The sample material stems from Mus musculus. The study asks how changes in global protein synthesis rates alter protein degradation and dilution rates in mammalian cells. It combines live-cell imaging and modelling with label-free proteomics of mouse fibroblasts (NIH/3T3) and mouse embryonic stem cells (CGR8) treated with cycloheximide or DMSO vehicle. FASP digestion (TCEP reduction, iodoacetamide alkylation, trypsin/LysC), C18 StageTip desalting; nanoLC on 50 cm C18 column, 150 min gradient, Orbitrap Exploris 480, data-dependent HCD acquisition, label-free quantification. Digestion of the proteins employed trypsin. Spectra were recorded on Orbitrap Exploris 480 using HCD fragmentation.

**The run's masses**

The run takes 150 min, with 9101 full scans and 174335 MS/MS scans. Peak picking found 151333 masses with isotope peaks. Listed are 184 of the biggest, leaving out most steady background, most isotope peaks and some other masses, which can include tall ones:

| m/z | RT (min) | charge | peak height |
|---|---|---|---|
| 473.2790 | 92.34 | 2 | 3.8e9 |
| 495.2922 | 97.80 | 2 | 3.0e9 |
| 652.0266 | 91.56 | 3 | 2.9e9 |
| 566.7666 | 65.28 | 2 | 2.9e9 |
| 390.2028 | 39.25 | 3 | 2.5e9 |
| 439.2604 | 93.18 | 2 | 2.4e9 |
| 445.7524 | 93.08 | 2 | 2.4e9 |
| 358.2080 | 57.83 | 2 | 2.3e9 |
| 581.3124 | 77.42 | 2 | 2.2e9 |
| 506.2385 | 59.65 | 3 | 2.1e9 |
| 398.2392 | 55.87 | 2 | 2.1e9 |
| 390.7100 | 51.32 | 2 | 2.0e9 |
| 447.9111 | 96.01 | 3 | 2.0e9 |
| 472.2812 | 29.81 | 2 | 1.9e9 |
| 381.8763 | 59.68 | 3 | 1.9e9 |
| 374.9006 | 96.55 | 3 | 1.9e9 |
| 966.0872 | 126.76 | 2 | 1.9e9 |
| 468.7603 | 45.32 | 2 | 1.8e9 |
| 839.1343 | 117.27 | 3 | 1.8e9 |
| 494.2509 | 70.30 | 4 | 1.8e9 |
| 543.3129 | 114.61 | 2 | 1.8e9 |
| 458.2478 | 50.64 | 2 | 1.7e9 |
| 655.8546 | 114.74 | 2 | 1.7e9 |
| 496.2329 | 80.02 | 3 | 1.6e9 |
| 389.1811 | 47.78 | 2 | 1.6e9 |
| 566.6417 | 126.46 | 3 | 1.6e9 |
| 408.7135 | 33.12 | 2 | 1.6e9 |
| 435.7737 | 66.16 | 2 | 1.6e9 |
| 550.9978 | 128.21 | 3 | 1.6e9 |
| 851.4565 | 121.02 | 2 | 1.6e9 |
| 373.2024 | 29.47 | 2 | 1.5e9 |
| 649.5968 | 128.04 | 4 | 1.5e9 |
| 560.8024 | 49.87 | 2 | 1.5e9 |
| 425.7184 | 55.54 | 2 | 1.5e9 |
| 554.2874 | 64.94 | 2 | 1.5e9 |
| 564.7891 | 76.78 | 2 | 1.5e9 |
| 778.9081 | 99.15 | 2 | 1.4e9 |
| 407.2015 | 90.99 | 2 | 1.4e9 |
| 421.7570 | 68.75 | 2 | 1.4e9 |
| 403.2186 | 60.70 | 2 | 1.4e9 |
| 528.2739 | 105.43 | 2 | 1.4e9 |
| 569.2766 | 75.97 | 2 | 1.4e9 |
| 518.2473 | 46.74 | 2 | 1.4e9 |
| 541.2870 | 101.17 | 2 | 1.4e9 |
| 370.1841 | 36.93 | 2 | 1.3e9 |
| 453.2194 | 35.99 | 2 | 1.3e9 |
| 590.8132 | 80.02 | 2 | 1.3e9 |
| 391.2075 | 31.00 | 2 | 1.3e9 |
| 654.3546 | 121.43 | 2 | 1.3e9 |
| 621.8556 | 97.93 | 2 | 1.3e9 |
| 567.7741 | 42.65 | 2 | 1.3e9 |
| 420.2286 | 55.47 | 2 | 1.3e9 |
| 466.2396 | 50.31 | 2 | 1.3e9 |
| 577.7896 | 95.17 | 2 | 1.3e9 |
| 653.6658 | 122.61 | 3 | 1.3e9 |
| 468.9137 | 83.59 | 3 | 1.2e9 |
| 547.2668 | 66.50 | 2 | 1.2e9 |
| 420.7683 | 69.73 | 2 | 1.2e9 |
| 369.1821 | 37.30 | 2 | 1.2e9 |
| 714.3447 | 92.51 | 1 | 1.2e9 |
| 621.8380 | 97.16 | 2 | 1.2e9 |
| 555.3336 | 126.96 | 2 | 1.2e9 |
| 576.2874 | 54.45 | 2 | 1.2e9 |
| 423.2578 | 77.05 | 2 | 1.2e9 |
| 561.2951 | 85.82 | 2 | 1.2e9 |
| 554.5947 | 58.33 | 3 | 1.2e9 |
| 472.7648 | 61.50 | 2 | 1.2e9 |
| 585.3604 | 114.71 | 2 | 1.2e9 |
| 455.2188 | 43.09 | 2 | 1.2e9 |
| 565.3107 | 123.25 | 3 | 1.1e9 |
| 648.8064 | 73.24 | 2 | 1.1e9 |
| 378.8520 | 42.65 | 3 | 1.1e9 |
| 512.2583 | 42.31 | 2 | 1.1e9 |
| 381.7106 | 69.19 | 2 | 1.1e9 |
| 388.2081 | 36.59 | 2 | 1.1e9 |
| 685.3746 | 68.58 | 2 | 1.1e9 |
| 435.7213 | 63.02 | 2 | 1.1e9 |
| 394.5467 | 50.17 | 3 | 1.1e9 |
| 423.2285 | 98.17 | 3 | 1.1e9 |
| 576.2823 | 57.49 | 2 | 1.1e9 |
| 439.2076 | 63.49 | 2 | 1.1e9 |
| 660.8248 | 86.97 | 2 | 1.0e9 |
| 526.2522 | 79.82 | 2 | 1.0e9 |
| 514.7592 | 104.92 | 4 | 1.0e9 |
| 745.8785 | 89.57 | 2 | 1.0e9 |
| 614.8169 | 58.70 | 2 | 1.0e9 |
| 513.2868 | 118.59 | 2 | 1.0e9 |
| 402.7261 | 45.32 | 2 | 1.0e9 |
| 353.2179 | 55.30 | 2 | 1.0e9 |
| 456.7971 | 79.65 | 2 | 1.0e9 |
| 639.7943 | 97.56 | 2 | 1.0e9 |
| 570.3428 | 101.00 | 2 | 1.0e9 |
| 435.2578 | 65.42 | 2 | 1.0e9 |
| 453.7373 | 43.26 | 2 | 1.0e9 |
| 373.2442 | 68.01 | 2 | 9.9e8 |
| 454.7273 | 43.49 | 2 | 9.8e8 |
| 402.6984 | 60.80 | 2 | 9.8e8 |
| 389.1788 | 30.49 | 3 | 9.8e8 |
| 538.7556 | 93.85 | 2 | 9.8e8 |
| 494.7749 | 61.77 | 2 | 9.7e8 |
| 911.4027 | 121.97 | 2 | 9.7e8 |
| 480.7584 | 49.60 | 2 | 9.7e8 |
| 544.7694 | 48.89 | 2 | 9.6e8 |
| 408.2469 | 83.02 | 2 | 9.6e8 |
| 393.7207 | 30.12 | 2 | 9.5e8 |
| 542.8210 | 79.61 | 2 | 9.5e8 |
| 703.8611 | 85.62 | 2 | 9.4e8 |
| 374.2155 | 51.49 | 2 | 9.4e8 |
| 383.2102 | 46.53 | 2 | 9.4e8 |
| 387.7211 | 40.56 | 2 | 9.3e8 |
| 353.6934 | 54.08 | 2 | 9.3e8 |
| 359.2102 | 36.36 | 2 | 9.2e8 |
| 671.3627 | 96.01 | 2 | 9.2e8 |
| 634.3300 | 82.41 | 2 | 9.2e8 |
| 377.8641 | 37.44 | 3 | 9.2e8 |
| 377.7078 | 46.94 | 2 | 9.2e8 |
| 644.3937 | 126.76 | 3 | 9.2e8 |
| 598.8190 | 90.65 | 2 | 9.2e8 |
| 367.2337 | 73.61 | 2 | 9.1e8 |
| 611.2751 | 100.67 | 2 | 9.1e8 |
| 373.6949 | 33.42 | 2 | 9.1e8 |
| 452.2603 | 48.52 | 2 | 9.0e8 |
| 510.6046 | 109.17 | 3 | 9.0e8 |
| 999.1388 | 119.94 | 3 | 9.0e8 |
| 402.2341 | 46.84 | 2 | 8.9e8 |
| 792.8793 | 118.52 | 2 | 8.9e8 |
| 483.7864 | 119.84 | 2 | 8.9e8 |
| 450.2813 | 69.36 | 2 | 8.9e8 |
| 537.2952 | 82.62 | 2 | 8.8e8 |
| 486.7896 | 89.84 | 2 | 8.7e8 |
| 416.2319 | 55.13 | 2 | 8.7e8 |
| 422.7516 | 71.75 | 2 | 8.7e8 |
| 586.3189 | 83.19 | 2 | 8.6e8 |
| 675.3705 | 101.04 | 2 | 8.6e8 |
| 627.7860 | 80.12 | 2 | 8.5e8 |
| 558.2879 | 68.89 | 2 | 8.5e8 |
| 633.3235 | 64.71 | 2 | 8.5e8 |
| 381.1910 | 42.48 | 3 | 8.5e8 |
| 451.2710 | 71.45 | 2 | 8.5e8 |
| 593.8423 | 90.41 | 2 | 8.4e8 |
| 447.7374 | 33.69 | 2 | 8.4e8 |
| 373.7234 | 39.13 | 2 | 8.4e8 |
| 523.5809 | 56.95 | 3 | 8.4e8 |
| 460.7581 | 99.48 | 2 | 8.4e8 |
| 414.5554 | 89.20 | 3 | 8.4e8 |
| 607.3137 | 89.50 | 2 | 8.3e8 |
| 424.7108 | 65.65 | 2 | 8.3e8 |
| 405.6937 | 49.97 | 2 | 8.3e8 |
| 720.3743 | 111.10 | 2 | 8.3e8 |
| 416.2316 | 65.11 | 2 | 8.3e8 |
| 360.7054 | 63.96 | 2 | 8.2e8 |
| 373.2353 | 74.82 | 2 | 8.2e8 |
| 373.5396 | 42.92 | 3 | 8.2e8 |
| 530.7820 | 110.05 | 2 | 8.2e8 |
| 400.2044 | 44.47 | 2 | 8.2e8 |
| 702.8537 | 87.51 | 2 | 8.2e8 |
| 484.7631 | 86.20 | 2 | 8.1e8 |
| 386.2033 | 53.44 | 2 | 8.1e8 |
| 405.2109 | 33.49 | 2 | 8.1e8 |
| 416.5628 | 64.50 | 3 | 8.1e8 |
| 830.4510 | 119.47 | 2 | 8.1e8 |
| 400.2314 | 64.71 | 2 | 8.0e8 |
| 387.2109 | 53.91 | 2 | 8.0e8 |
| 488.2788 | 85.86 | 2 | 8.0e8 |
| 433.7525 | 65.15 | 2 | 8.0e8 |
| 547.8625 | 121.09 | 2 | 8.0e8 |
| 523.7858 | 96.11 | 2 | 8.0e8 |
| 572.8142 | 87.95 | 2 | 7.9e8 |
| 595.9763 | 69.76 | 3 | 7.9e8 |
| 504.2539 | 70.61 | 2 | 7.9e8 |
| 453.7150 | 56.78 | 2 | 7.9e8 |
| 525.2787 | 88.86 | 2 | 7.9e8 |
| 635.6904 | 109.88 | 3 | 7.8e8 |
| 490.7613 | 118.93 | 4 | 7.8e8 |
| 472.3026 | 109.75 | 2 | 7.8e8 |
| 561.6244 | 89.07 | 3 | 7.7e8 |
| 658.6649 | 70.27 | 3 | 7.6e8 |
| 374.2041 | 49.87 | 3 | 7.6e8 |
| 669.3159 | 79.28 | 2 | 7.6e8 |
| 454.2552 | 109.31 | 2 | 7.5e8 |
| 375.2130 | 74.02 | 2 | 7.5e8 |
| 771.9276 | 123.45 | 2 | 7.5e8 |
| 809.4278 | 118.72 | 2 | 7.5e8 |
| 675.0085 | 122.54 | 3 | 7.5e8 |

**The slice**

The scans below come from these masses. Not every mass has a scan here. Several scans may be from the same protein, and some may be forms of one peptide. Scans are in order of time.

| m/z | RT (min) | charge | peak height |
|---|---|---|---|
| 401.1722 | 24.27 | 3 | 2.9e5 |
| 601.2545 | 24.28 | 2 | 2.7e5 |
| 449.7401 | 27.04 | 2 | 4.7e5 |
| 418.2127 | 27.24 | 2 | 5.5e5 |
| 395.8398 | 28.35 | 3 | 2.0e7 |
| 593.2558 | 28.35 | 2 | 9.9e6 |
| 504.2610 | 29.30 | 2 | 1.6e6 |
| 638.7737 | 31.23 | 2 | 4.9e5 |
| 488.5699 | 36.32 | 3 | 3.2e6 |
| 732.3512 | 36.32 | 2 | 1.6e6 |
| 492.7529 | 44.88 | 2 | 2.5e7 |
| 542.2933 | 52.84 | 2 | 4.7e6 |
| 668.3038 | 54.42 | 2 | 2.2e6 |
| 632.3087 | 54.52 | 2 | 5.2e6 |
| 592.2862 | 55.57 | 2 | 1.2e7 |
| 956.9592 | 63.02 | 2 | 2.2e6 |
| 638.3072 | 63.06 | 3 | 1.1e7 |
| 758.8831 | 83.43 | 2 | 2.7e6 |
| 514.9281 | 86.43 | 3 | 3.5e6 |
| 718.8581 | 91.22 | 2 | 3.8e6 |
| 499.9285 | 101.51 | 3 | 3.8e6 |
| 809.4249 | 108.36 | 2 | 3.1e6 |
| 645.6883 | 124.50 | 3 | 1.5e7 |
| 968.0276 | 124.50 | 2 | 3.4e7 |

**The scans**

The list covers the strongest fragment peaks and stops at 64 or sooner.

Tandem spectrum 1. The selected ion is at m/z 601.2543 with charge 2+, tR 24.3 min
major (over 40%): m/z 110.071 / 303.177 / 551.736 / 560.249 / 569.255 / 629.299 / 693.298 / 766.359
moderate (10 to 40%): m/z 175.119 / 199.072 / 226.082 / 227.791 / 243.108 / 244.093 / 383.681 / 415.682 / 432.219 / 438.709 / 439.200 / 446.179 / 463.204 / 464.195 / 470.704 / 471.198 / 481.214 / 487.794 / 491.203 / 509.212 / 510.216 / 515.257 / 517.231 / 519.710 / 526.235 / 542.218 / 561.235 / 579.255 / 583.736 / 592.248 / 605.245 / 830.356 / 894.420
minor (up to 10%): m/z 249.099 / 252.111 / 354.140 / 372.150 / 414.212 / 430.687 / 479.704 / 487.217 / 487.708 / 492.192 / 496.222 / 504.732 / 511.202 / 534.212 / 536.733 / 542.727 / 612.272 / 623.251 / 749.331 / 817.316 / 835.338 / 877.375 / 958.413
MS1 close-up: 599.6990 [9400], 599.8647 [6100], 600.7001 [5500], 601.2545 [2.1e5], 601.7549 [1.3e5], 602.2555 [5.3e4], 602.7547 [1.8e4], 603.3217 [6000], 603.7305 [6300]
Peak labels: y1+ +R (175.119) | y2+ +Q (303.177) | y3+ +E (432.219) | y4+ +M[Oxidation] (579.255) | y5+ +N (693.298) | y6+ +H (830.356) | y6++ (415.682) | y7+ +Q (958.413) | y8++ +N (536.733) | b2+ +EN (244.093) | b3+ +Q (372.150) | b4+ +H (509.212) | b5+ +N (623.251) | y3-H2O+ (414.212) | y4-CH4SO+ (515.257) | y5-CH4SO+ (629.299) | y6-CH4SO+ (766.359) | y6-CH4SO++ (383.681) | y7-CH4SO+ (894.420) | y7-H2O++ (470.704) | y7-NH3++ (471.198) | y8-CH4SO++ (504.732) | b2-H2O+ (226.082) | b3-H2O+ (354.140) | b4-H2O+ (491.203) | b5-H2O+ (605.245) | a4+ (481.214) | precursor-CH4SO++ (569.255) | precursor-H2O++ (592.248) | int. NQ (243.108) | int. HN (252.111) | imm H (110.071)
Shortlist:
1) ENQHNM[Oxidation]EQR, confident, 99%
From: Caveolae-associated protein 2 (Cavin2, Q63918)

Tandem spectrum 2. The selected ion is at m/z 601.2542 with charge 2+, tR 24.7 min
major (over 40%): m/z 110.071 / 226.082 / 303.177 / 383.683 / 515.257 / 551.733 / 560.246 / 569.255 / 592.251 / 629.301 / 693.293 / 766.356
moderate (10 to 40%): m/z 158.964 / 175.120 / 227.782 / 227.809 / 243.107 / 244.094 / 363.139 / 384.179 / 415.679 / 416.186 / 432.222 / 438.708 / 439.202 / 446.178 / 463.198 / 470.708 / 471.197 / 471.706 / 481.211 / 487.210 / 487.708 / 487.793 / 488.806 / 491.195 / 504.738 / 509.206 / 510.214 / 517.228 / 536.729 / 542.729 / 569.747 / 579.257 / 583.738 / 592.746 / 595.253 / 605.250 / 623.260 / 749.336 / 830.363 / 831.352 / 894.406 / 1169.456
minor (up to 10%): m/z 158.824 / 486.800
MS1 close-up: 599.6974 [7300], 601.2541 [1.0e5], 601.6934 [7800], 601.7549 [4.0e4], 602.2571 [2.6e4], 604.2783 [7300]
Same precursor as scan 1 and at about the same time. The peaks in common include scan 1's y1+, y2+, y3+, y4+, y5+, y6+, y6++ and y8++.
Peak labels: y1+ +R (175.120) | y2+ +Q (303.177) | y3+ +E (432.222) | y4+ +M[Oxidation] (579.257) | y5+ +N (693.293) | y6+ +H (830.363) | y6++ (415.679) | y8++ +NQ (536.729) | b2+ +EN (244.094) | b4+ +QH (509.206) | b5+ +N (623.260) | y4-CH4SO+ (515.257) | y5-CH4SO+ (629.301) | y6-CH4SO++ (383.683) | y7-H2O++ (470.708) | y7-NH3++ (471.197) | y8-CH4SO++ (504.738) | b2-H2O+ (226.082) | b4-H2O+ (491.195) | b5-H2O+ (605.250) | precursor-CH4SO++ (569.255) | precursor-H2O++ (592.251) | precursor-NH3++ (592.746) | imm H (110.071)
Shortlist:
1) ENQHNM[Oxidation]EQR, confident, 99%
From: Caveolae-associated protein 2 (Cavin2, Q63918)

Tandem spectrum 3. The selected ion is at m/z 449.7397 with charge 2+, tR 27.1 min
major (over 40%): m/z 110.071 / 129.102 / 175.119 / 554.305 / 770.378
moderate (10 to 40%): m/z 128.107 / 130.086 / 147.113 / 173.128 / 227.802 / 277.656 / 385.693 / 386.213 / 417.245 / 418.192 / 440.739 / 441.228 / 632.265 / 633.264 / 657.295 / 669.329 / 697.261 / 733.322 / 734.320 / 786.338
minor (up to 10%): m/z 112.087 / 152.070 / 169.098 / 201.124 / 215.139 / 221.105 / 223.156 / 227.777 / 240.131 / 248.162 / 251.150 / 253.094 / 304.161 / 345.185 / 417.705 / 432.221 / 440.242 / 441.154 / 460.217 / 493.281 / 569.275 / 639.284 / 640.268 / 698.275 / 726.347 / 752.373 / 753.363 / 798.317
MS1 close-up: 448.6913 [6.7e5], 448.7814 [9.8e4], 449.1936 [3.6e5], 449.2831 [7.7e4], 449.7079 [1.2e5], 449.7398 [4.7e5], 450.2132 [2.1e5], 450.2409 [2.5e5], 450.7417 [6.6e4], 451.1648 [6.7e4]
Peak labels: y1+ +R (175.119) | y2+ +E (304.161) | y3+ +L (417.245) | y4+ +H (554.305) | y4++ (277.656) | y5+ +D (669.329) | y6+ +T (770.378) | y6++ (385.693) | y6-H2O+ (752.373) | precursor-H2O++ (440.739) | precursor-NH3++ (441.228) | int. HL-CO (223.156) | int. HL (251.150) | int. DH (253.094) | imm H (110.071) | imm R-NH3 (112.087)
Shortlist:
1) KTDHLER, confident, 99%
From: Oxidoreductase NAD-binding domain-containing protein 1 (Oxnad1, Q8VE38)

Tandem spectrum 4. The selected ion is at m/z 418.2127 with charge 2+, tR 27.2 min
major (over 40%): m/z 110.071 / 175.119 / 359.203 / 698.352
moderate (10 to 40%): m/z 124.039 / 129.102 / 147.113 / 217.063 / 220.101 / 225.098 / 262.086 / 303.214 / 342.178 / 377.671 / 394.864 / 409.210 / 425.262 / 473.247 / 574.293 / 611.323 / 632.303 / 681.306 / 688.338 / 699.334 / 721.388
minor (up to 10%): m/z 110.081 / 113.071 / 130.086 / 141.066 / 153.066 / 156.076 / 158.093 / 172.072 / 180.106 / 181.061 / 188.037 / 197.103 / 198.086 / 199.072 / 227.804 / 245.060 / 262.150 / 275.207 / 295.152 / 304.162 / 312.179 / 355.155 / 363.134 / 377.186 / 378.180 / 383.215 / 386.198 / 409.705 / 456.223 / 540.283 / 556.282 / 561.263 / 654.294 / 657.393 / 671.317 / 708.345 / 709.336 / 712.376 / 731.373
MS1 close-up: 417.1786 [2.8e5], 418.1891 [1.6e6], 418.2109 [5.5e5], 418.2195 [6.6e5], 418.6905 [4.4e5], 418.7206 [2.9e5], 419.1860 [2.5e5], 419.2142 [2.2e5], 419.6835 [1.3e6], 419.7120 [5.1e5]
Peak labels: y1+ +R (175.119) | y2+ +H (312.179) | y3+ +L (425.262) | y4+ +D (540.283) | y5+ +A (611.323) | y6+ +S (698.352) | b2+ +HS (225.098) | y1-NH3+ (158.093) | y2-NH3+ (295.152) | a2+ (197.103) | precursor-H2O++ (409.210) | precursor-NH3++ (409.705) | imm H (110.071)
Shortlist:
1) HSADLHR, confident, 99%
From: Oxidoreductase NAD-binding domain-containing protein 1 (Oxnad1, Q8VE38)
Probably co-isolated: M[Oxidation]NTNPSR (2+), giving b2+ (262.086) | y2+ (262.150) | y3+ (359.203) | b3+ (363.134) | y4+ (473.247) | y5+ (574.293) | y6+ (688.338)

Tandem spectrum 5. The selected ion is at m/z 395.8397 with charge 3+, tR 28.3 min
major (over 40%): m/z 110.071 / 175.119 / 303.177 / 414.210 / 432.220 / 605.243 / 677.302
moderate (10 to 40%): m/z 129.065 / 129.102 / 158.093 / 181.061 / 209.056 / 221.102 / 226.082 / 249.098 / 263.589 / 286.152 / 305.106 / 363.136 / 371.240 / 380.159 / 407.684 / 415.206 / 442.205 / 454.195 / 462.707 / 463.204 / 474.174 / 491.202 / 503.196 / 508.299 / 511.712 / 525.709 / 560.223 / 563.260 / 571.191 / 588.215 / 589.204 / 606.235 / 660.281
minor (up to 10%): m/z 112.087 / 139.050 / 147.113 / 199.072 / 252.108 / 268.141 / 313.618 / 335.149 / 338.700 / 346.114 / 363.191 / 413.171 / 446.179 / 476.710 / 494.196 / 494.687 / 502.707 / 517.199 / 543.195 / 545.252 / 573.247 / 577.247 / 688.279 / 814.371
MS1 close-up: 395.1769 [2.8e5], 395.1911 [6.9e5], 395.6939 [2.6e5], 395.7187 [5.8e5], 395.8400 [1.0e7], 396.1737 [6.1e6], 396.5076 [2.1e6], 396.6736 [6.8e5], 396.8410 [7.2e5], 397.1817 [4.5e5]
Relative to scan 2, this peptide measures about 16.00 Da lighter. Recurring here: that scan's y1+, y2+ and y3+. Moved by the same mass, divided by the ion's charge: that scan's y4+ to 563.260, y5+ to 677.302, y6++ to 407.684.
Peak labels: y1+ +R (175.119) | y2+ +Q (303.177) | y3+ +E (432.220) | y4+ +M (563.260) | y5+ +N (677.302) | y6++ +H (407.684) | y1-NH3+ (158.093) | y2-NH3+ (286.152) | y3-H2O+ (414.210) | y4-H2O+ (545.252) | y5-NH3+ (660.281) | y7-H2O++ (462.707) | y7-NH3++ (463.204) | b2-H2O+ (226.082) | b4-H2O+ (491.202) | b5-H2O+ (605.243) | int. HN (252.108) | imm H (110.071) | imm R-NH3 (112.087)
Shortlist:
1) ENQHNMEQR, confident, 99%
From: Caveolae-associated protein 2 (Cavin2, Q63918)

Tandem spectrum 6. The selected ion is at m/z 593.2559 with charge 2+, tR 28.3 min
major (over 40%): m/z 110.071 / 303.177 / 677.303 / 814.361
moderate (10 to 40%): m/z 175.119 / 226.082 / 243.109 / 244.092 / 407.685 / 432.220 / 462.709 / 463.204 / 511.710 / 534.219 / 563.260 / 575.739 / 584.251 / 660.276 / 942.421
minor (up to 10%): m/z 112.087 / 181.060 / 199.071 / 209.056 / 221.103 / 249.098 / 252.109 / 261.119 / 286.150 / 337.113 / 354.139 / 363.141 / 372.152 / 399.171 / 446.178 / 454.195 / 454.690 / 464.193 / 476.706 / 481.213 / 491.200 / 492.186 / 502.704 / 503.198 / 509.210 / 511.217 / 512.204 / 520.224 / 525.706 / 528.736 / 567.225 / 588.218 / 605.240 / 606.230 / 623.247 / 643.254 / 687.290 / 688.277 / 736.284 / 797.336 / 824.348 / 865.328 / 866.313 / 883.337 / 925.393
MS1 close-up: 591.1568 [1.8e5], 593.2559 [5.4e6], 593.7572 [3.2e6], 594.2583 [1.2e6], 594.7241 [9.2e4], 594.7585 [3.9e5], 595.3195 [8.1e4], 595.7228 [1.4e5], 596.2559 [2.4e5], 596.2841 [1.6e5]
The same neutral mass as scan 5, at another charge and at about the same time. The peaks in common include that scan's y1+, y2+, y3+, y4+, y5+ and y6++.
Peak labels: y1+ +R (175.119) | y2+ +Q (303.177) | y3+ +E (432.220) | y4+ +M (563.260) | y5+ +N (677.303) | y6+ +H (814.361) | y6++ (407.685) | y7+ +Q (942.421) | y8++ +N (528.736) | b2+ +EN (244.092) | b3+ +Q (372.152) | b4+ +H (509.210) | b5+ +N (623.247) | b7+ +ME (883.337) | y2-NH3+ (286.150) | y5-NH3+ (660.276) | y6-NH3+ (797.336) | y6-NH3++ (399.171) | y7-NH3+ (925.393) | y7-H2O++ (462.709) | y7-NH3++ (463.204) | y8-NH3++ (520.224) | b2-H2O+ (226.082) | b3-H2O+ (354.139) | b4-H2O+ (491.200) | b4-NH3+ (492.186) | b5-H2O+ (605.240) | b5-NH3+ (606.230) | b6-H2O+ (736.284) | b7-H2O+ (865.328) | b7-NH3+ (866.313) | a4+ (481.213) | precursor-H2O++ (584.251) | int. NQ (243.109) | int. HN (252.109) | imm H (110.071) | imm R-NH3 (112.087)
Shortlist:
1) ENQHNMEQR, confident, 99%
From: Caveolae-associated protein 2 (Cavin2, Q63918)

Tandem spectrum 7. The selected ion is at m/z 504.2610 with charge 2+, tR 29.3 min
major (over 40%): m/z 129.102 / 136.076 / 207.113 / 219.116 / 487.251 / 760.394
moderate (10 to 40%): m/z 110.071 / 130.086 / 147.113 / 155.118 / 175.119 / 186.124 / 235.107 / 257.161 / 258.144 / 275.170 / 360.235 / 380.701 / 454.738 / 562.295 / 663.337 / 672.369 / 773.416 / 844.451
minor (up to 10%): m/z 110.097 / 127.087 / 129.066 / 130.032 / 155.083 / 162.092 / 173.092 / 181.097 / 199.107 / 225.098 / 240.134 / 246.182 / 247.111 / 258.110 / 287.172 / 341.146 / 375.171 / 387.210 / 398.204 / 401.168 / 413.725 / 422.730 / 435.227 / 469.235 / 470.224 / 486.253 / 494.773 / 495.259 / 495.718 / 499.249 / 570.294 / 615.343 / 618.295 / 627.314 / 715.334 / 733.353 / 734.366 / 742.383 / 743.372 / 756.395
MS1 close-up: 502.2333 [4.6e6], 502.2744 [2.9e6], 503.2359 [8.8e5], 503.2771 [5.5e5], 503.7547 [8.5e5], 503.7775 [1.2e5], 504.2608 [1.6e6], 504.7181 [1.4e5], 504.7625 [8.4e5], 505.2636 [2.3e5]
Peak labels: y1+ +K (147.113) | y2+ +Q (275.170) | y4+ +PD (487.251) | y5+ +K (615.343) | y6+ +G (672.369) | y7+ +T (773.416) | y7++ (387.210) | y8+ +A (844.451) | y8++ (422.730) | b2+ +YA (235.107) | b7+ (733.353) | y1-H2O+ (129.102) | y1-NH3+ (130.086) | y2-H2O+ (257.161) | y2-NH3+ (258.144) | y4-H2O+ (469.235) | y4-NH3+ (470.224) | y7-NH3+ (756.395) | y8-H2O++ (413.725) | b4-H2O+ (375.171) | b7-H2O+ (715.334) | a2+ (207.113) | precursor-H2O++ (495.259) | int. AT-H2O (155.083) | int. AT (173.092) | int. GK (186.124) | int. TGK (287.172) | int. PDQ (341.146) | int. GKPD (398.204) | imm Y (136.076)
Shortlist:
1) YATGKPDQK, confident, 99%
From: StAR-related lipid transfer protein 13 (Stard13, Q923Q2)
Probably co-isolated: M[Oxidation]VPTSDKGR (2+), giving y1+ (175.119) | b2+ (247.111) | y3+ (360.235) | y5+ (562.295) | y6+ (663.337) | y7+ (760.394)

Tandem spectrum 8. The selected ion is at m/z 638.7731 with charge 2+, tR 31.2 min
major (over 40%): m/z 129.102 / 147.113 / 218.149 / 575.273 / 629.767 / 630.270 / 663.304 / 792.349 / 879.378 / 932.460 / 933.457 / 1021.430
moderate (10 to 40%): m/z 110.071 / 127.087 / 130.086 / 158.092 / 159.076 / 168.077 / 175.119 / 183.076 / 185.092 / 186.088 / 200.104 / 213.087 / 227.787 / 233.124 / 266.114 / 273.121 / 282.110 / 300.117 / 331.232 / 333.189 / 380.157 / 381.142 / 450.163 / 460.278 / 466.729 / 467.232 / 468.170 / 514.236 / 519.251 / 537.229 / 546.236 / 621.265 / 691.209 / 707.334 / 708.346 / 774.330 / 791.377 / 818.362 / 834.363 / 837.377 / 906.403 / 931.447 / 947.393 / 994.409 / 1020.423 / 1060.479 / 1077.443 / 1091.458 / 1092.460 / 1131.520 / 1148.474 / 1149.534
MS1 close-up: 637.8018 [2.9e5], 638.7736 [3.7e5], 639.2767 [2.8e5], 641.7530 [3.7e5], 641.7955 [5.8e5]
Peak labels: y1+ +R (175.119) | y3+ +AS (333.189) | y5+ +GE (519.251) | y7+ +SG (663.304) | y8+ +E (792.349) | y9+ +S (879.378) | y10+ +D (994.409) | y11+ +P (1091.458) | y11++ (546.236) | y12+ +G (1148.474) | b2+ +QG (186.088) | y8-H2O+ (774.330) | y11-H2O++ (537.229) | b2-H2O+ (168.077) | b3-NH3+ (266.114) | b4-H2O+ (380.157) | b4-NH3+ (381.142) | b5-NH3+ (468.170) | a2+ (158.092) | precursor-H2O++ (629.767) | precursor-NH3++ (630.270) | int. AS (159.076) | int. PD-CO (185.092) | int. PD (213.087) | int. PDS-H2O (282.110) | int. PDS (300.117) | y11+ iso1 (1092.460)
Shortlist:
1) QGPDSESGGEASR, confident, 99%
From: Transcription intermediary factor 1-alpha (Trim24, Q64127)

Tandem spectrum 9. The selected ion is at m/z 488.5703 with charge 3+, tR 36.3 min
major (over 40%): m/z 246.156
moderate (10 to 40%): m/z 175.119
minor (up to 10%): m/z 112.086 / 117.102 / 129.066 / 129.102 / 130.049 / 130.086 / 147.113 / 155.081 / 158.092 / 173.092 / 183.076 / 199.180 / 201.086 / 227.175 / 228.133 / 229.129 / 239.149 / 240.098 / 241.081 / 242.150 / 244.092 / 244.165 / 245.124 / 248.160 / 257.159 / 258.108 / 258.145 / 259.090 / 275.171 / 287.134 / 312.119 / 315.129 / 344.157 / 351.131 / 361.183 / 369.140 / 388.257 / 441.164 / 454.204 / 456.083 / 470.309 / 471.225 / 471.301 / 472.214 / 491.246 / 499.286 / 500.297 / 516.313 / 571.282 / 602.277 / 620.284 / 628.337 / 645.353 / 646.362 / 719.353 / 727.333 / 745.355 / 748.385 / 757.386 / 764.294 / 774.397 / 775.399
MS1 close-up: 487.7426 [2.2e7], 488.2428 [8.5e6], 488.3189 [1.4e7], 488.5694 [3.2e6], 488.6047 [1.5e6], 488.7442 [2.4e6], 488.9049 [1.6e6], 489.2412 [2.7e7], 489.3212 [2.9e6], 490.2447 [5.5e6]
Peak labels: y1+ +K (147.113) | y2+ +T (248.160) | y4+ +NE (491.246) | y5+ +E (620.284) | y6+ +V (719.353) | b5+ (571.282) | y1-H2O+ (129.102) | y1-NH3+ (130.086) | y5-H2O+ (602.277) | b2-NH3+ (239.149) | b7-H2O+ (727.333) | imm R-NH3 (112.086)
Shortlist:
1) VREGESSVENETK, fairly confident, 90%
From: Caveolae-associated protein 2 (Cavin2, Q63918)

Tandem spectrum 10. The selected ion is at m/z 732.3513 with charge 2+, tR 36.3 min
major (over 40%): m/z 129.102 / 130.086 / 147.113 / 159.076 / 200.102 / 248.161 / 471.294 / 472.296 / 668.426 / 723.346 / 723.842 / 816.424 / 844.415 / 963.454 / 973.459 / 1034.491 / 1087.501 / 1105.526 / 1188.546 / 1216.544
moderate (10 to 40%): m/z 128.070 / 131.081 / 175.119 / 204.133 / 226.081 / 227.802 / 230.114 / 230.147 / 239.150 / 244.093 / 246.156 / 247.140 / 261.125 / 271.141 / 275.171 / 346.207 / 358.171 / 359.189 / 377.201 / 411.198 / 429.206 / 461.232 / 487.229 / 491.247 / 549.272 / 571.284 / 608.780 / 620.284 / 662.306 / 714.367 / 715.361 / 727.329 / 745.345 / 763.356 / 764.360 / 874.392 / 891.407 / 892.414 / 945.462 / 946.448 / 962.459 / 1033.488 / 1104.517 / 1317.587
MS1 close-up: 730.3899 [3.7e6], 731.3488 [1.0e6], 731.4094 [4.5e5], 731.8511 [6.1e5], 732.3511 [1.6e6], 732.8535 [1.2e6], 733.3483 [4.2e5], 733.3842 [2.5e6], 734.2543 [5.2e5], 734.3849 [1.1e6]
The same neutral mass as scan 9, in a different charge state and at about the same time. Shared peaks include scan 9's b5+, y1+, y2+, y4+ and y5+.
Peak labels: y1+ +K (147.113) | y2+ +T (248.161) | y3+ +E (377.201) | y4+ +N (491.247) | y5+ +E (620.284) | b5+ (571.284) | b7+ +SS (745.345) | b8+ +V (844.415) | b9+ +E (973.459) | b9++ (487.229) | b10+ +N (1087.501) | b11+ +E (1216.544) | b11++ (608.780) | b12+ +T (1317.587) | y1-H2O+ (129.102) | y1-NH3+ (130.086) | y2-H2O+ (230.147) | y3-H2O+ (359.189) | b2-NH3+ (239.150) | b7-H2O+ (727.329) | a8+ (816.424) | a9+ (945.462) | a11+ (1188.546) | precursor-H2O++ (723.346) | precursor-NH3++ (723.842) | int. EN-H2O (226.081) | int. EN (244.093)
Shortlist:
1) VREGESSVENETK, confident, 99%
From: Caveolae-associated protein 2 (Cavin2, Q63918)

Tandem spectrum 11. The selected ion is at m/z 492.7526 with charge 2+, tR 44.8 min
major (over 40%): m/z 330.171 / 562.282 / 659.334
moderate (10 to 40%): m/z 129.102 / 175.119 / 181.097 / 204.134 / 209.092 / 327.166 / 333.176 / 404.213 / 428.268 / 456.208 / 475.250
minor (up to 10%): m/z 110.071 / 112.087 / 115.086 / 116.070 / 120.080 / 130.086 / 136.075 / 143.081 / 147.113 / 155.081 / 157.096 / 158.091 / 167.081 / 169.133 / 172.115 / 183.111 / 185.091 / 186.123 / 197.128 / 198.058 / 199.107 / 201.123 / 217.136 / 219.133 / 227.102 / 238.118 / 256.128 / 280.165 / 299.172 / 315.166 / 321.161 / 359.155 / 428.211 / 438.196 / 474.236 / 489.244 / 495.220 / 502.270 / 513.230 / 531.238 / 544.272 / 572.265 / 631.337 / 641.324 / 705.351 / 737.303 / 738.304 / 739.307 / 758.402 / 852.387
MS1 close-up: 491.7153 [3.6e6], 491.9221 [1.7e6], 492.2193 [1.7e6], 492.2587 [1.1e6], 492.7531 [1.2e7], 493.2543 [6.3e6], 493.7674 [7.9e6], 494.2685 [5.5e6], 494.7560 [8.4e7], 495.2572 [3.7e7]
Peak labels: y1+ +K (147.113) | y2+ +G (204.134) | y3+ +E (333.176) | y4+ +A (404.213) | y5+ +A (475.250) | y6+ +S (562.282) | y7+ +P (659.334) | y7++ (330.171) | y8+ +V (758.402) | b2+ +EP (227.102) | y1-H2O+ (129.102) | y1-NH3+ (130.086) | y2-H2O+ (186.123) | y3-H2O+ (315.166) | y6-H2O+ (544.272) | y7-H2O+ (641.324) | b2-H2O+ (209.092) | a2+ (199.107) | int. AA-CO (115.086) | int. AA (143.081) | int. PS-CO (157.096) | int. PS-H2O (167.081) | int. PV-CO (169.133) | int. PS (185.091) | int. PV (197.128) | int. PSA-H2O (238.118) | int. PSA (256.128) | int. PSAA (327.166) | int. SAAE (359.155) | int. PSAAE (456.208) | int. PSAAEG (513.230)
Shortlist:
1) EPVPSAAEGK, confident, 99%
From: Caveolae-associated protein 2 (Cavin2, Q63918)

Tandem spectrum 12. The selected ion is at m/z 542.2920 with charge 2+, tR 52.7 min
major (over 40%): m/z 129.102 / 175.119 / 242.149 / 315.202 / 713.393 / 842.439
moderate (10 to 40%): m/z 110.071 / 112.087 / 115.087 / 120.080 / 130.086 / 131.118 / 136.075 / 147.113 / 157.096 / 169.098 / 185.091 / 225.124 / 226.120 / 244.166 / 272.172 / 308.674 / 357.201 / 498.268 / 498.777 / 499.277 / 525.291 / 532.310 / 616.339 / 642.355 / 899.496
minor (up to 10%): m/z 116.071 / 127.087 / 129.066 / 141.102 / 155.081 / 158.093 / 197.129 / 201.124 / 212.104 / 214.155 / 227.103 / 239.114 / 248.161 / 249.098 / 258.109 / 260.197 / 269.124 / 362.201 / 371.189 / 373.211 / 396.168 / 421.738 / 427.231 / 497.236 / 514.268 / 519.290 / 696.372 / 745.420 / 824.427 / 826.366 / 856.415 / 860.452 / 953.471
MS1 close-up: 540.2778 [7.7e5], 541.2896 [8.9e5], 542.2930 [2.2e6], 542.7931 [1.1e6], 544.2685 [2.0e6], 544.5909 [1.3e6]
Peak labels: y1+ +K (147.113) | y2+ +T (248.161) | y3+ +N (362.201) | y5+ +AV (532.310) | y7+ +NV (745.420) | y7++ (373.211) | y8++ +P (421.738) | y9+ +G (899.496) | y10++ +P (498.777) | b2+ +SP (185.091) | y1-H2O+ (129.102) | y1-NH3+ (130.086) | a2+ (157.096) | y10++ iso1 (499.277)
Shortlist:
1) SPGPNVAVNTK, confident, 98%
From: Basement membrane-specific heparan sulfate proteoglycan core protein (Hspg2, Q05793)
Probably co-isolated: LQEPPASSVR (2+), giving y1+ (175.119) | b2+ (242.149) | b3+ (371.189) | y5+ (519.290) | y6+ (616.339) | y7+ (713.393) | y8+ (842.439)

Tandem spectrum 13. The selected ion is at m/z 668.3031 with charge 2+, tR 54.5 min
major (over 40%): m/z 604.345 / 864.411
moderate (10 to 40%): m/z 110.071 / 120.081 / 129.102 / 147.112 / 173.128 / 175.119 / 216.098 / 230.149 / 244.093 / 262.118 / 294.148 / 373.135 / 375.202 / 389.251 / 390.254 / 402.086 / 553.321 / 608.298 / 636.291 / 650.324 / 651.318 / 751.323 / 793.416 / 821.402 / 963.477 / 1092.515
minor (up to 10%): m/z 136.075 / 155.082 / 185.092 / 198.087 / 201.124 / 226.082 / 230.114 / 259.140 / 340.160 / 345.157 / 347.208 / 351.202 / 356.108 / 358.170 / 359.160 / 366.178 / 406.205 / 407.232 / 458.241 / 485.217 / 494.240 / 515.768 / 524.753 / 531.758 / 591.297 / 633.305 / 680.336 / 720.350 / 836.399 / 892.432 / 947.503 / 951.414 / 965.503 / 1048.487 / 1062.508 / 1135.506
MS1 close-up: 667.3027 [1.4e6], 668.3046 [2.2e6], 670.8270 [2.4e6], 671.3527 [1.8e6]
Peak labels: y1+ +R (175.119) | y4+ +SSG (406.205) | y6+ +TE (636.291) | y7+ +D (751.323) | y8+ +L (864.411) | y9+ +V (963.477) | y10+ +E (1092.515) | b2+ +NE (244.093) | b3+ +E (373.135) | b2-H2O+ (226.082) | b3-NH3+ (356.108) | a2+ (216.098)
Shortlist:
1) NEEVLDTESSGR, confident, 99%
From: Neogenin (Neo1, P97798)

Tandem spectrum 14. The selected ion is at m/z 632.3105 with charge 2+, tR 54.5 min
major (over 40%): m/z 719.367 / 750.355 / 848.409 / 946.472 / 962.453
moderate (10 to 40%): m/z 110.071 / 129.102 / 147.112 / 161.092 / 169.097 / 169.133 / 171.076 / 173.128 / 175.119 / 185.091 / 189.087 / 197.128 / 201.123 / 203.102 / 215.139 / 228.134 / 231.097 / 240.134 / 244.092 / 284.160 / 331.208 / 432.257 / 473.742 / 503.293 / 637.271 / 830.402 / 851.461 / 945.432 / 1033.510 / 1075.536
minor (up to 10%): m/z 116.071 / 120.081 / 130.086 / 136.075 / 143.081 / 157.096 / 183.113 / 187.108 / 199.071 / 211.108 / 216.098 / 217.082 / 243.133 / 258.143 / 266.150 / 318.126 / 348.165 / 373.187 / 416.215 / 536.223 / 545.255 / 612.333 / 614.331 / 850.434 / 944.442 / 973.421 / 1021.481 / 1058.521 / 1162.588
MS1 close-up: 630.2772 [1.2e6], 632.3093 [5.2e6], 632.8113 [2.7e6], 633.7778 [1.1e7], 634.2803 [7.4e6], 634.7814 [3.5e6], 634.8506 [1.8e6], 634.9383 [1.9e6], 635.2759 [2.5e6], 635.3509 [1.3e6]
Peak labels: y1+ +R (175.119) | y3+ +GV (331.208) | y4+ +T (432.257) | y5+ +A (503.293) | y7+ +SE (719.367) | y8+ +E (848.409) | y9+ +N (962.453) | y10+ +L (1075.536) | b2+ +TS (189.087) | b4+ +LN (416.215) | b5+ +E (545.255) | y6-H2O+ (614.331) | y8-H2O+ (830.402) | y9-H2O+ (944.442) | y9-NH3+ (945.432) | b2-H2O+ (171.076) | b3-H2O+ (284.160) | a2+ (161.092) | int. GV-CO (129.102) | int. GV (157.096) | int. SL-CO (173.128) | int. SL-H2O (183.113) | int. ES-H2O (199.071) | int. SL (201.123) | int. NE-CO (216.098) | int. ES (217.082) | int. LN (228.134) | int. TGV-H2O (240.134) | int. NE (244.092) | int. TGV (258.143)
Shortlist:
1) TSLNESEATGVR, confident, 99%
From: StAR-related lipid transfer protein 13 (Stard13, Q923Q2)

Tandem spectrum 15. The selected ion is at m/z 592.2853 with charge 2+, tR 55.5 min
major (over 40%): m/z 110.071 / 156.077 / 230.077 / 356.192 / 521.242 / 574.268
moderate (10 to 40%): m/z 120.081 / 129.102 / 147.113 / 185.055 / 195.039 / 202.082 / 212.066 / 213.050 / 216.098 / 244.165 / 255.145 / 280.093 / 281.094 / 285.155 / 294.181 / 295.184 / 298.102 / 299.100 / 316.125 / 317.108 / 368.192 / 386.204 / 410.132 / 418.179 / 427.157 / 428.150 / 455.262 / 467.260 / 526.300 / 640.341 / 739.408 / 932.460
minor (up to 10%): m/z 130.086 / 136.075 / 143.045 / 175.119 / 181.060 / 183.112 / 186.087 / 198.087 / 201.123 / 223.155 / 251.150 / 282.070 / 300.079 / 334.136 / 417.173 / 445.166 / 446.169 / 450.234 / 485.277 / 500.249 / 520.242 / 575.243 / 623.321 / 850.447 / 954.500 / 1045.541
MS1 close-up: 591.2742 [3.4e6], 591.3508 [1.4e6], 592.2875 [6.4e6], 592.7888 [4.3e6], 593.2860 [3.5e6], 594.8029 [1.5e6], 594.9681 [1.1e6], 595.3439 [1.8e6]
Peak labels: y1+ +H (156.077) | y2+ +V (255.145) | y3+ +T (356.192) | y4+ +V (455.262) | y5+ +A (526.300) | y6+ +N (640.341) | y7+ +V (739.408) | y9+ +SQ (954.500) | b2+ +DN (230.077) | b3+ +S (317.108) | b4+ +Q (445.166) | y8-NH3+ (850.447) | b2-H2O+ (212.066) | b2-NH3+ (213.050) | b3-H2O+ (299.100) | b3-NH3+ (300.079) | b4-H2O+ (427.157) | a2+ (202.082) | a4+ (417.173) | int. VT-H2O (183.112) | int. NA (186.087) | int. SQ-H2O (198.087) | int. VT (201.123) | int. SQ (216.098) | int. VNA (285.155) | int. NAVT (386.204) | imm H (110.071)
Shortlist:
1) DNSQVNAVTVH, confident, 99%
From: Caveolae-associated protein 2 (Cavin2, Q63918)

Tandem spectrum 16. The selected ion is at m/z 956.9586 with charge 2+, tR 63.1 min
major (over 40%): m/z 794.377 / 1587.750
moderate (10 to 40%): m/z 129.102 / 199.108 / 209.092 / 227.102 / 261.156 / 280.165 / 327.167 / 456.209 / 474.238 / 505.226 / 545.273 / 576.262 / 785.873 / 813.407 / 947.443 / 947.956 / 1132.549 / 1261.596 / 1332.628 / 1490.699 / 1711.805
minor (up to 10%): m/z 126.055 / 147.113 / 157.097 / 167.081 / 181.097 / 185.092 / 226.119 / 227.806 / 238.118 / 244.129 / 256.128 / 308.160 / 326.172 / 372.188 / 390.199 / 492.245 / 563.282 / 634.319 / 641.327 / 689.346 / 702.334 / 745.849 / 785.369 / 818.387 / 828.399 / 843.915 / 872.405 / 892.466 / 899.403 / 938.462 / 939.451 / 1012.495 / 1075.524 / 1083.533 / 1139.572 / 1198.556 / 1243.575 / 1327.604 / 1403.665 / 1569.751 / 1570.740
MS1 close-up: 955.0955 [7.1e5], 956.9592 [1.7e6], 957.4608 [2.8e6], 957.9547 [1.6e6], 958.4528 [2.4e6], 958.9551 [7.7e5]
Against scan 11, this peptide measures about 928.41 Da heavier. The peaks in common include that scan's b2+ and y1+. Moved by the same mass: scan 11's y2+ to 1132.549 (y10+ here), y3+ to 1261.596 (y11+ here), y4+ to 1332.628 (y12+ here), y5+ to 1403.665 (y13+ here), y6+ to 1490.699 (y14+ here).
Peak labels: y1+ +K (147.113) | y2+ +N (261.156) | y3+ +E (390.199) | y4+ +D (505.226) | y5+ +A (576.262) | y6+ +L (689.346) | y7+ +E (818.387) | y8+ +E (947.443) | y9+ +K (1075.524) | y10+ +G (1132.549) | y11+ +E (1261.596) | y12+ +A (1332.628) | y13+ +A (1403.665) | y13++ (702.334) | y14+ +S (1490.699) | y14++ (745.849) | y15+ +P (1587.750) | y15++ (794.377) | y16++ +V (843.915) | b2+ +EP (227.102) | b3+ +V (326.172) | y1-H2O+ (129.102) | y2-NH3+ (244.129) | y3-H2O+ (372.188) | y11-H2O+ (1243.575) | y15-H2O+ (1569.751) | y15-NH3+ (1570.740) | y15-H2O++ (785.369) | y15-NH3++ (785.873) | b2-H2O+ (209.092) | b3-H2O+ (308.160) | b5-H2O+ (492.245) | b6-H2O+ (563.282) | b7-H2O+ (634.319) | a2+ (199.108) | precursor-H2O++ (947.956) | int. PS-CO (157.097) | int. PS-H2O (167.081) | int. PS (185.092) | int. PSA-H2O (238.118) | int. PSA (256.128) | int. PSAA (327.167) | int. PSAAE (456.209)
Shortlist:
1) EPVPSAAEGKEELADENK, confident, 99%
From: Caveolae-associated protein 2 (Cavin2, Q63918)

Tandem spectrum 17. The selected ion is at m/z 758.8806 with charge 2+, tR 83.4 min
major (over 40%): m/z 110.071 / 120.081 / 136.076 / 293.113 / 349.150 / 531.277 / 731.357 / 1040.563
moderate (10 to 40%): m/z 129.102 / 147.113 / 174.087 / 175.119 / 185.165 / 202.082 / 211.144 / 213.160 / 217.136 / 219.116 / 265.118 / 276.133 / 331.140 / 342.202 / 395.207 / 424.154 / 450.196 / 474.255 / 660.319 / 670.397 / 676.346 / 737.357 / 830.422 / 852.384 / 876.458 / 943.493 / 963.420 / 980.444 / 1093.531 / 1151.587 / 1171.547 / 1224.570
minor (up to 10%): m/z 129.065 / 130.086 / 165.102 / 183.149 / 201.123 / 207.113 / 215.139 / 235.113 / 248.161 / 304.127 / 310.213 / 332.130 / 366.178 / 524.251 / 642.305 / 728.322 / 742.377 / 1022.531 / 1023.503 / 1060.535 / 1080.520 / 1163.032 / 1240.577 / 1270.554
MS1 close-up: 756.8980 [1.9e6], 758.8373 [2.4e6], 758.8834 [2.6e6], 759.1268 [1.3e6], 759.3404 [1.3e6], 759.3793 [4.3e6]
Peak labels: y1+ +K (147.113) | y2+ +T (248.161) | y4+ +PE (474.255) | y5+ +G (531.277) | y6+ +E (660.319) | y7+ +A (731.357) | y7++ (366.178) | y8+ +V (830.422) | y10+ +PL (1040.563) | b2+ +NS (202.082) | b3+ +F (349.150) | y1-H2O+ (129.102) | y1-NH3+ (130.086) | y6-H2O+ (642.305) | y11-NH3+ (1151.587) | b3-H2O+ (331.140) | a2+ (174.087) | int. PL-CO (183.149) | int. LV-CO (185.165) | int. PL (211.144) | int. LV (213.160) | int. FQ (276.133) | int. PLV (310.213) | imm F (120.081)
Shortlist:
1) NSFQPLVAEGPETK, fairly confident, 90%
From: StAR-related lipid transfer protein 13 (Stard13, Q923Q2)

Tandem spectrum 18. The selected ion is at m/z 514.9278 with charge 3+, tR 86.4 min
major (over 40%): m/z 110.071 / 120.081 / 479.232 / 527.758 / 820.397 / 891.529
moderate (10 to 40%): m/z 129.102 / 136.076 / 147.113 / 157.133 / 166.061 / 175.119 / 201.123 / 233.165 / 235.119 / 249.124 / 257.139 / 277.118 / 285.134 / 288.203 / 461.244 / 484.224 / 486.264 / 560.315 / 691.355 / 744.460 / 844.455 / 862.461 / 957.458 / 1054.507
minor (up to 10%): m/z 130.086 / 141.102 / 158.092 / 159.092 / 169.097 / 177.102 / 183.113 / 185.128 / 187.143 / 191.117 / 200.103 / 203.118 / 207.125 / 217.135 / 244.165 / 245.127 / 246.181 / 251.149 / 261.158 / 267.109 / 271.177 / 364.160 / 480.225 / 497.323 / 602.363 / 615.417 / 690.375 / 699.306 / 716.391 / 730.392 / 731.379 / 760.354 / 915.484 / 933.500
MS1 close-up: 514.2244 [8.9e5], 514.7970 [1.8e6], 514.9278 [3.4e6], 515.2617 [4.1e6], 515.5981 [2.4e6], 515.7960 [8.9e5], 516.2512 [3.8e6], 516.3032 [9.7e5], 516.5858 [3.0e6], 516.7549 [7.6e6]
Peak labels: y1+ +R (175.119) | y4+ +AQS (461.244) | y5+ +V (560.315) | y6+ +M (691.355) | y7+ +E (820.397) | y8+ +H (957.458) | y8++ (479.232) | y9+ +P (1054.507) | y9++ (527.758) | b2+ +LF (261.158) | y1-NH3+ (158.092) | y2-NH3+ (245.127) | a2+ (233.165) | int. AQ (200.103) | int. PH-CO (207.125) | int. PH (235.119) | int. FE-CO (249.124) | int. HE (267.109) | int. FE (277.118) | int. PHE (364.160) | imm H (110.071) | imm F (120.081)
Shortlist:
1) LFEVPHEMVAQSR, confident, 99%
From: StAR-related lipid transfer protein 13 (Stard13, Q923Q2)

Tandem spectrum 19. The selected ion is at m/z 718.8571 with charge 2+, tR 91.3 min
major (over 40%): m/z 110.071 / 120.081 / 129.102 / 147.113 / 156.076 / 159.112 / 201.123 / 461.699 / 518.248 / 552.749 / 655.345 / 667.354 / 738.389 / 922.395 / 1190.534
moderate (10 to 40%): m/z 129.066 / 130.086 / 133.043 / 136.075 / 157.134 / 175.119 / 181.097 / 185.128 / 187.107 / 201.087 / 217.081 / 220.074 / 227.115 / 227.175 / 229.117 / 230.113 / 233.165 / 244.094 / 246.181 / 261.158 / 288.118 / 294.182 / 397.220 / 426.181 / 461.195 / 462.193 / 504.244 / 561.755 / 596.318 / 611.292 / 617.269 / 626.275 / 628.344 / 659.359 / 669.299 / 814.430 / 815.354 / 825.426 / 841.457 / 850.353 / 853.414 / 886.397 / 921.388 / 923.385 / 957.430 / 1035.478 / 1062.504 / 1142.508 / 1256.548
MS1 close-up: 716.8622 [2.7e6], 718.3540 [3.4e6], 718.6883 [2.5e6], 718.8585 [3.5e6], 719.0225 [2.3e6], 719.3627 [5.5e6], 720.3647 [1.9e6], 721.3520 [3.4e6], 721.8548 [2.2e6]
Peak labels: y1+ +H (156.076) | y2+ +A (227.115) | y4+ +GL (397.220) | y6+ +AQ (596.318) | y7+ +A (667.354) | y8+ +A (738.389) | b2+ +DL (229.117) | a2+ (201.123) | imm H (110.071)
Shortlist:
1) DLNENLAAAQGLAH, confident, 99%
From: StAR-related lipid transfer protein 13 (Stard13, Q923Q2)

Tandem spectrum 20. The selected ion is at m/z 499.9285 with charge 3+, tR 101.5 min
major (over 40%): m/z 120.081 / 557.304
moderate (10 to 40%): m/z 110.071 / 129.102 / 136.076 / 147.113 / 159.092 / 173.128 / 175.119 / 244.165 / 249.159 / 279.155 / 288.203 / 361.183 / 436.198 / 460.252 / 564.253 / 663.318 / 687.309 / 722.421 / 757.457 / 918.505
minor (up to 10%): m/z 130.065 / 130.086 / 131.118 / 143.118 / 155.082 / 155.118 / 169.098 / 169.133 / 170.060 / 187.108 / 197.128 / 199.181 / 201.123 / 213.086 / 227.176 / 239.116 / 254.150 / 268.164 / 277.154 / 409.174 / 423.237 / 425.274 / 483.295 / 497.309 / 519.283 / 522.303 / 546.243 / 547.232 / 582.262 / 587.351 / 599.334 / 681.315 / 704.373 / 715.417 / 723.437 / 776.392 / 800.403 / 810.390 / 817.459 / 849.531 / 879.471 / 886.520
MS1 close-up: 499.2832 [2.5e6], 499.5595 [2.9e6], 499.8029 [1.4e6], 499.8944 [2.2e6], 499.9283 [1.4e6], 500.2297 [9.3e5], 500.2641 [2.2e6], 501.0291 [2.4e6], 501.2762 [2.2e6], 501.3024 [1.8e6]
Peak labels: y1+ +R (175.119) | y3+ +AD (361.183) | y4+ +V (460.252) | y5+ +P (557.304) | y5++ (279.155) | y6+ +F (704.373) | y7+ +L (817.459) | y8+ +T (918.505) | b6+ (681.315) | y9-H2O++ (519.283) | b7-H2O+ (776.392) | a2+ (187.108) | int. PV-CO (169.133) | int. PV (197.128) | int. HT (239.116) | int. PVA (268.164) | imm H (110.071) | imm F (120.081)
Shortlist:
1) VDDLHTLFPVADR, confident, 99%
From: StAR-related lipid transfer protein 13 (Stard13, Q923Q2)

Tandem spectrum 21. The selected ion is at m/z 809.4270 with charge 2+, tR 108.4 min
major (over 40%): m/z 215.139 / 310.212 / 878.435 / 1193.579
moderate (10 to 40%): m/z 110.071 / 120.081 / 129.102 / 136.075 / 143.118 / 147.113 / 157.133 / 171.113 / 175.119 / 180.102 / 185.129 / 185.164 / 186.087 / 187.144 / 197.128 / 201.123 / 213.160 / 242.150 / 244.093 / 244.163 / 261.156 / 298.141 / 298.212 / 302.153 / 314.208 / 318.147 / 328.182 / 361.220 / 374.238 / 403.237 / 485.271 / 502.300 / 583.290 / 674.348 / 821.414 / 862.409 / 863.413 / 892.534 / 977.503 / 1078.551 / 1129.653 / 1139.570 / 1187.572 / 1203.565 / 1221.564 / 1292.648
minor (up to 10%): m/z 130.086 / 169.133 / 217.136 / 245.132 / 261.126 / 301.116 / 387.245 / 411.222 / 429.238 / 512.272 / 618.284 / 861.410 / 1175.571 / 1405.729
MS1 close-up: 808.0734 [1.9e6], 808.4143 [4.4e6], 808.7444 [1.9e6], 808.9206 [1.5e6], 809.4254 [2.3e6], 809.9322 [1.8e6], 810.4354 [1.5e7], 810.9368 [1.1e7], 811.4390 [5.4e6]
Peak labels: y1+ +K (147.113) | y10+ (1129.653) | b2+ +AV (171.113) | b3+ +A (242.150) | y1-H2O+ (129.102) | y1-NH3+ (130.086) | a2+ (143.118)
Shortlist:
1) AVASC[Carbamidomethyl]SEEAVQILLK, fairly confident, 90%
From: Serine/threonine-protein phosphatase 6 regulatory ankyrin repeat subunit A (Ankrd28, Q505D1)

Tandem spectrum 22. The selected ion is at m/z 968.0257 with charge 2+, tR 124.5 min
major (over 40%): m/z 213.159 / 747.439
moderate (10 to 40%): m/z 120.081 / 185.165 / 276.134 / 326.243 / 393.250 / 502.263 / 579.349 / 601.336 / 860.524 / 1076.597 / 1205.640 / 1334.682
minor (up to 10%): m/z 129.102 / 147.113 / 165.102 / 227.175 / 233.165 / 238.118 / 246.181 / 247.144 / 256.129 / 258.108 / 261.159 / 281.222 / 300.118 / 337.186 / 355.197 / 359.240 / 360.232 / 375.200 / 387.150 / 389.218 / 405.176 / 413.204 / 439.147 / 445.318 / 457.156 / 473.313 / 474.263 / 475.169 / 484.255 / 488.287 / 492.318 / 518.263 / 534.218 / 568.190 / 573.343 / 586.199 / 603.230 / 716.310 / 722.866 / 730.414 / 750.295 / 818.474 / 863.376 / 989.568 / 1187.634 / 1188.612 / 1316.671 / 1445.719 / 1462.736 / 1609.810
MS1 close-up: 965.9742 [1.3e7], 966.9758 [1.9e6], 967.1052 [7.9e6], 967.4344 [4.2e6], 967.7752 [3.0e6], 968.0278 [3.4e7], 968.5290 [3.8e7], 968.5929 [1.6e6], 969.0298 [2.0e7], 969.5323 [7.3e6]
Peak labels: y1+ +K (147.113) | y2+ +V (246.181) | y3+ +F (393.250) | y4+ +V (492.318) | y5+ +S (579.349) | y7+ +PA (747.439) | y8+ +I (860.524) | y9+ +E (989.568) | y10+ +S (1076.597) | y11+ +E (1205.640) | y12+ +E (1334.682) | y13+ +Q (1462.736) | y14+ +F (1609.810) | b2+ +VL (213.159) | b3+ +I (326.243) | b4+ +F (473.313) | b6+ +QE (730.414) | b10+ (1188.612) | y1-H2O+ (129.102) | y11-H2O+ (1187.634) | y12-H2O+ (1316.671) | y13-NH3+ (1445.719) | y13-H2O++ (722.866) | a2+ (185.165) | a4+ (445.318) | int. LI (227.175) | int. IF-CO (233.165) | int. PAS-H2O (238.118) | int. VF (247.144) | int. PAS (256.129) | int. QE (258.108) | int. IF (261.159) | int. FQ (276.134) | int. PASV (355.197) | int. QEE (387.150) | int. IFQ (389.218) | int. FQE (405.176) | int. EESE (475.169) | int. PASVF (502.263) | int. IFQE (518.263) | int. FQEE (534.218) | int. PASVFV (601.336) | imm F (120.081)
Shortlist:
1) VLIFQEESEIPASVFVK, confident, 99%
From: Caveolae-associated protein 2 (Cavin2, Q63918)

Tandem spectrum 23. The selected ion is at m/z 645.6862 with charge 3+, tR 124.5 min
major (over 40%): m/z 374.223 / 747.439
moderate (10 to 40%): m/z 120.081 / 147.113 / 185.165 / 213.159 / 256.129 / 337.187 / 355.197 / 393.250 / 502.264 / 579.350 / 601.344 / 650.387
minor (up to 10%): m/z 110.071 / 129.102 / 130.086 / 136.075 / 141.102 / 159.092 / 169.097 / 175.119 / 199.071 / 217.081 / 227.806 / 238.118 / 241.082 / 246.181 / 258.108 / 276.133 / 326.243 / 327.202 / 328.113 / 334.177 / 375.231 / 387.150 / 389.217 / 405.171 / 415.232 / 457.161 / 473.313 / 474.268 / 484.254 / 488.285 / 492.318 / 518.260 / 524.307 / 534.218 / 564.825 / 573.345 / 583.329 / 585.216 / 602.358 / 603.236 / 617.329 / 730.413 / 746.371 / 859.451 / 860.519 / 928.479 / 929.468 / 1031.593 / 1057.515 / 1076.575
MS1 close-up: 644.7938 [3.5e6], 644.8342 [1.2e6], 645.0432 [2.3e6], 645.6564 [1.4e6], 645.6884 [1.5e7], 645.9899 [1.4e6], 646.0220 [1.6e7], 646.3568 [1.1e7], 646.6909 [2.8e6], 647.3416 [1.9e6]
Same neutral mass as scan 22, in a different charge state and at about the same time. The peaks in common include that scan's b6+, y1+, y2+, y3+, y4+, y5+, y7+ and y8+.
Peak labels: y1+ +K (147.113) | y2+ +V (246.181) | y3+ +F (393.250) | y4+ +V (492.318) | y5+ +S (579.350) | y6+ +A (650.387) | y7+ +P (747.439) | y7++ (374.223) | y8+ +I (860.519) | b2+ +VL (213.159) | b3+ +I (326.243) | b4+ +F (473.313) | b6+ +QE (730.413) | b7+ +E (859.451) | y1-H2O+ (129.102) | y1-NH3+ (130.086) | b8-H2O+ (928.479) | b8-NH3+ (929.468) | b9-H2O+ (1057.515) | a2+ (185.165) | int. PA-CO (141.102) | int. PA (169.097) | int. ES-H2O (199.071) | int. ES (217.081) | int. PAS-H2O (238.118) | int. PAS (256.129) | int. QE (258.108) | int. FQ (276.133) | int. SVF (334.177) | int. PASV (355.197) | int. QEE (387.150) | int. IFQ (389.217) | int. PASVF (502.264) | int. IFQE (518.260) | int. FQEE (534.218) | imm F (120.081)
Shortlist:
1) VLIFQEESEIPASVFVK, confident, 99%
From: Caveolae-associated protein 2 (Cavin2, Q63918)

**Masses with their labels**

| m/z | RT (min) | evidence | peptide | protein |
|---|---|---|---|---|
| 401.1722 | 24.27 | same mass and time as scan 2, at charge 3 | ENQHNM[Oxidation]EQR | Cavin2 |
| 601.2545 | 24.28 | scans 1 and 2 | ENQHNM[Oxidation]EQR | Cavin2 |
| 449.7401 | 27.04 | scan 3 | KTDHLER | Oxnad1 |
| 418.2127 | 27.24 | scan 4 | HSADLHR | Oxnad1 |
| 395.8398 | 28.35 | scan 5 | ENQHNMEQR | Cavin2 |
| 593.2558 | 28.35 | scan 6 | ENQHNMEQR | Cavin2 |
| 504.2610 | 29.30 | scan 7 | YATGKPDQK | Stard13 |
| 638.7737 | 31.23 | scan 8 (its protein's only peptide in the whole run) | QGPDSESGGEASR | Trim24 (rests on one peptide) |
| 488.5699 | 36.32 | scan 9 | VREGESSVENETK | Cavin2 |
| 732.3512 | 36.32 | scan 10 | VREGESSVENETK | Cavin2 |
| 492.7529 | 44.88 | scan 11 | EPVPSAAEGK | Cavin2 |
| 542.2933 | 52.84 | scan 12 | SPGPNVAVNTK | Hspg2 |
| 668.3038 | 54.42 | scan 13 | NEEVLDTESSGR | Neo1 |
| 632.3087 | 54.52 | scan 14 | TSLNESEATGVR | Stard13 |
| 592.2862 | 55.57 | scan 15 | DNSQVNAVTVH | Cavin2 |
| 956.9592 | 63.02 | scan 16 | EPVPSAAEGKEELADENK | Cavin2 |
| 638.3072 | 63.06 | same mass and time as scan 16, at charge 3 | EPVPSAAEGKEELADENK | Cavin2 |
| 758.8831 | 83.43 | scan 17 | NSFQPLVAEGPETK | Stard13 |
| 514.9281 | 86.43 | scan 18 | LFEVPHEMVAQSR | Stard13 |
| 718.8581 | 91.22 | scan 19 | DLNENLAAAQGLAH | Stard13 |
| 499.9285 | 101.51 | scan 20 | VDDLHTLFPVADR | Stard13 |
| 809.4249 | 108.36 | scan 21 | AVASC[Carbamidomethyl]SEEAVQILLK | Ankrd28 |
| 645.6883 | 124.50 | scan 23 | VLIFQEESEIPASVFVK | Cavin2 |
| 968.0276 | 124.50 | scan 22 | VLIFQEESEIPASVFVK | Cavin2 |

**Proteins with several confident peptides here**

- Scans 1, 2, 5, 6, 9, 10, 11, 15, 16, 22 and 23: 6 peptides of Caveolae-associated protein 2 (Cavin2, Q63918). These scans cover residues 49-59, 74-82, 157-191 and 302-314 of its 418 residues.
- Scans 3 and 4: 2 peptides of Oxidoreductase NAD-binding domain-containing protein 1 (Oxnad1, Q8VE38). These scans cover residues 46-52 and 189-195 of its 311 residues.
- Scans 7, 14, 17, 18, 19 and 20: 6 peptides of StAR-related lipid transfer protein 13 (Stard13, Q923Q2). These scans cover residues 156-168, 556-567, 837-859, 867-879 and 1099-1112 of its 1113 residues.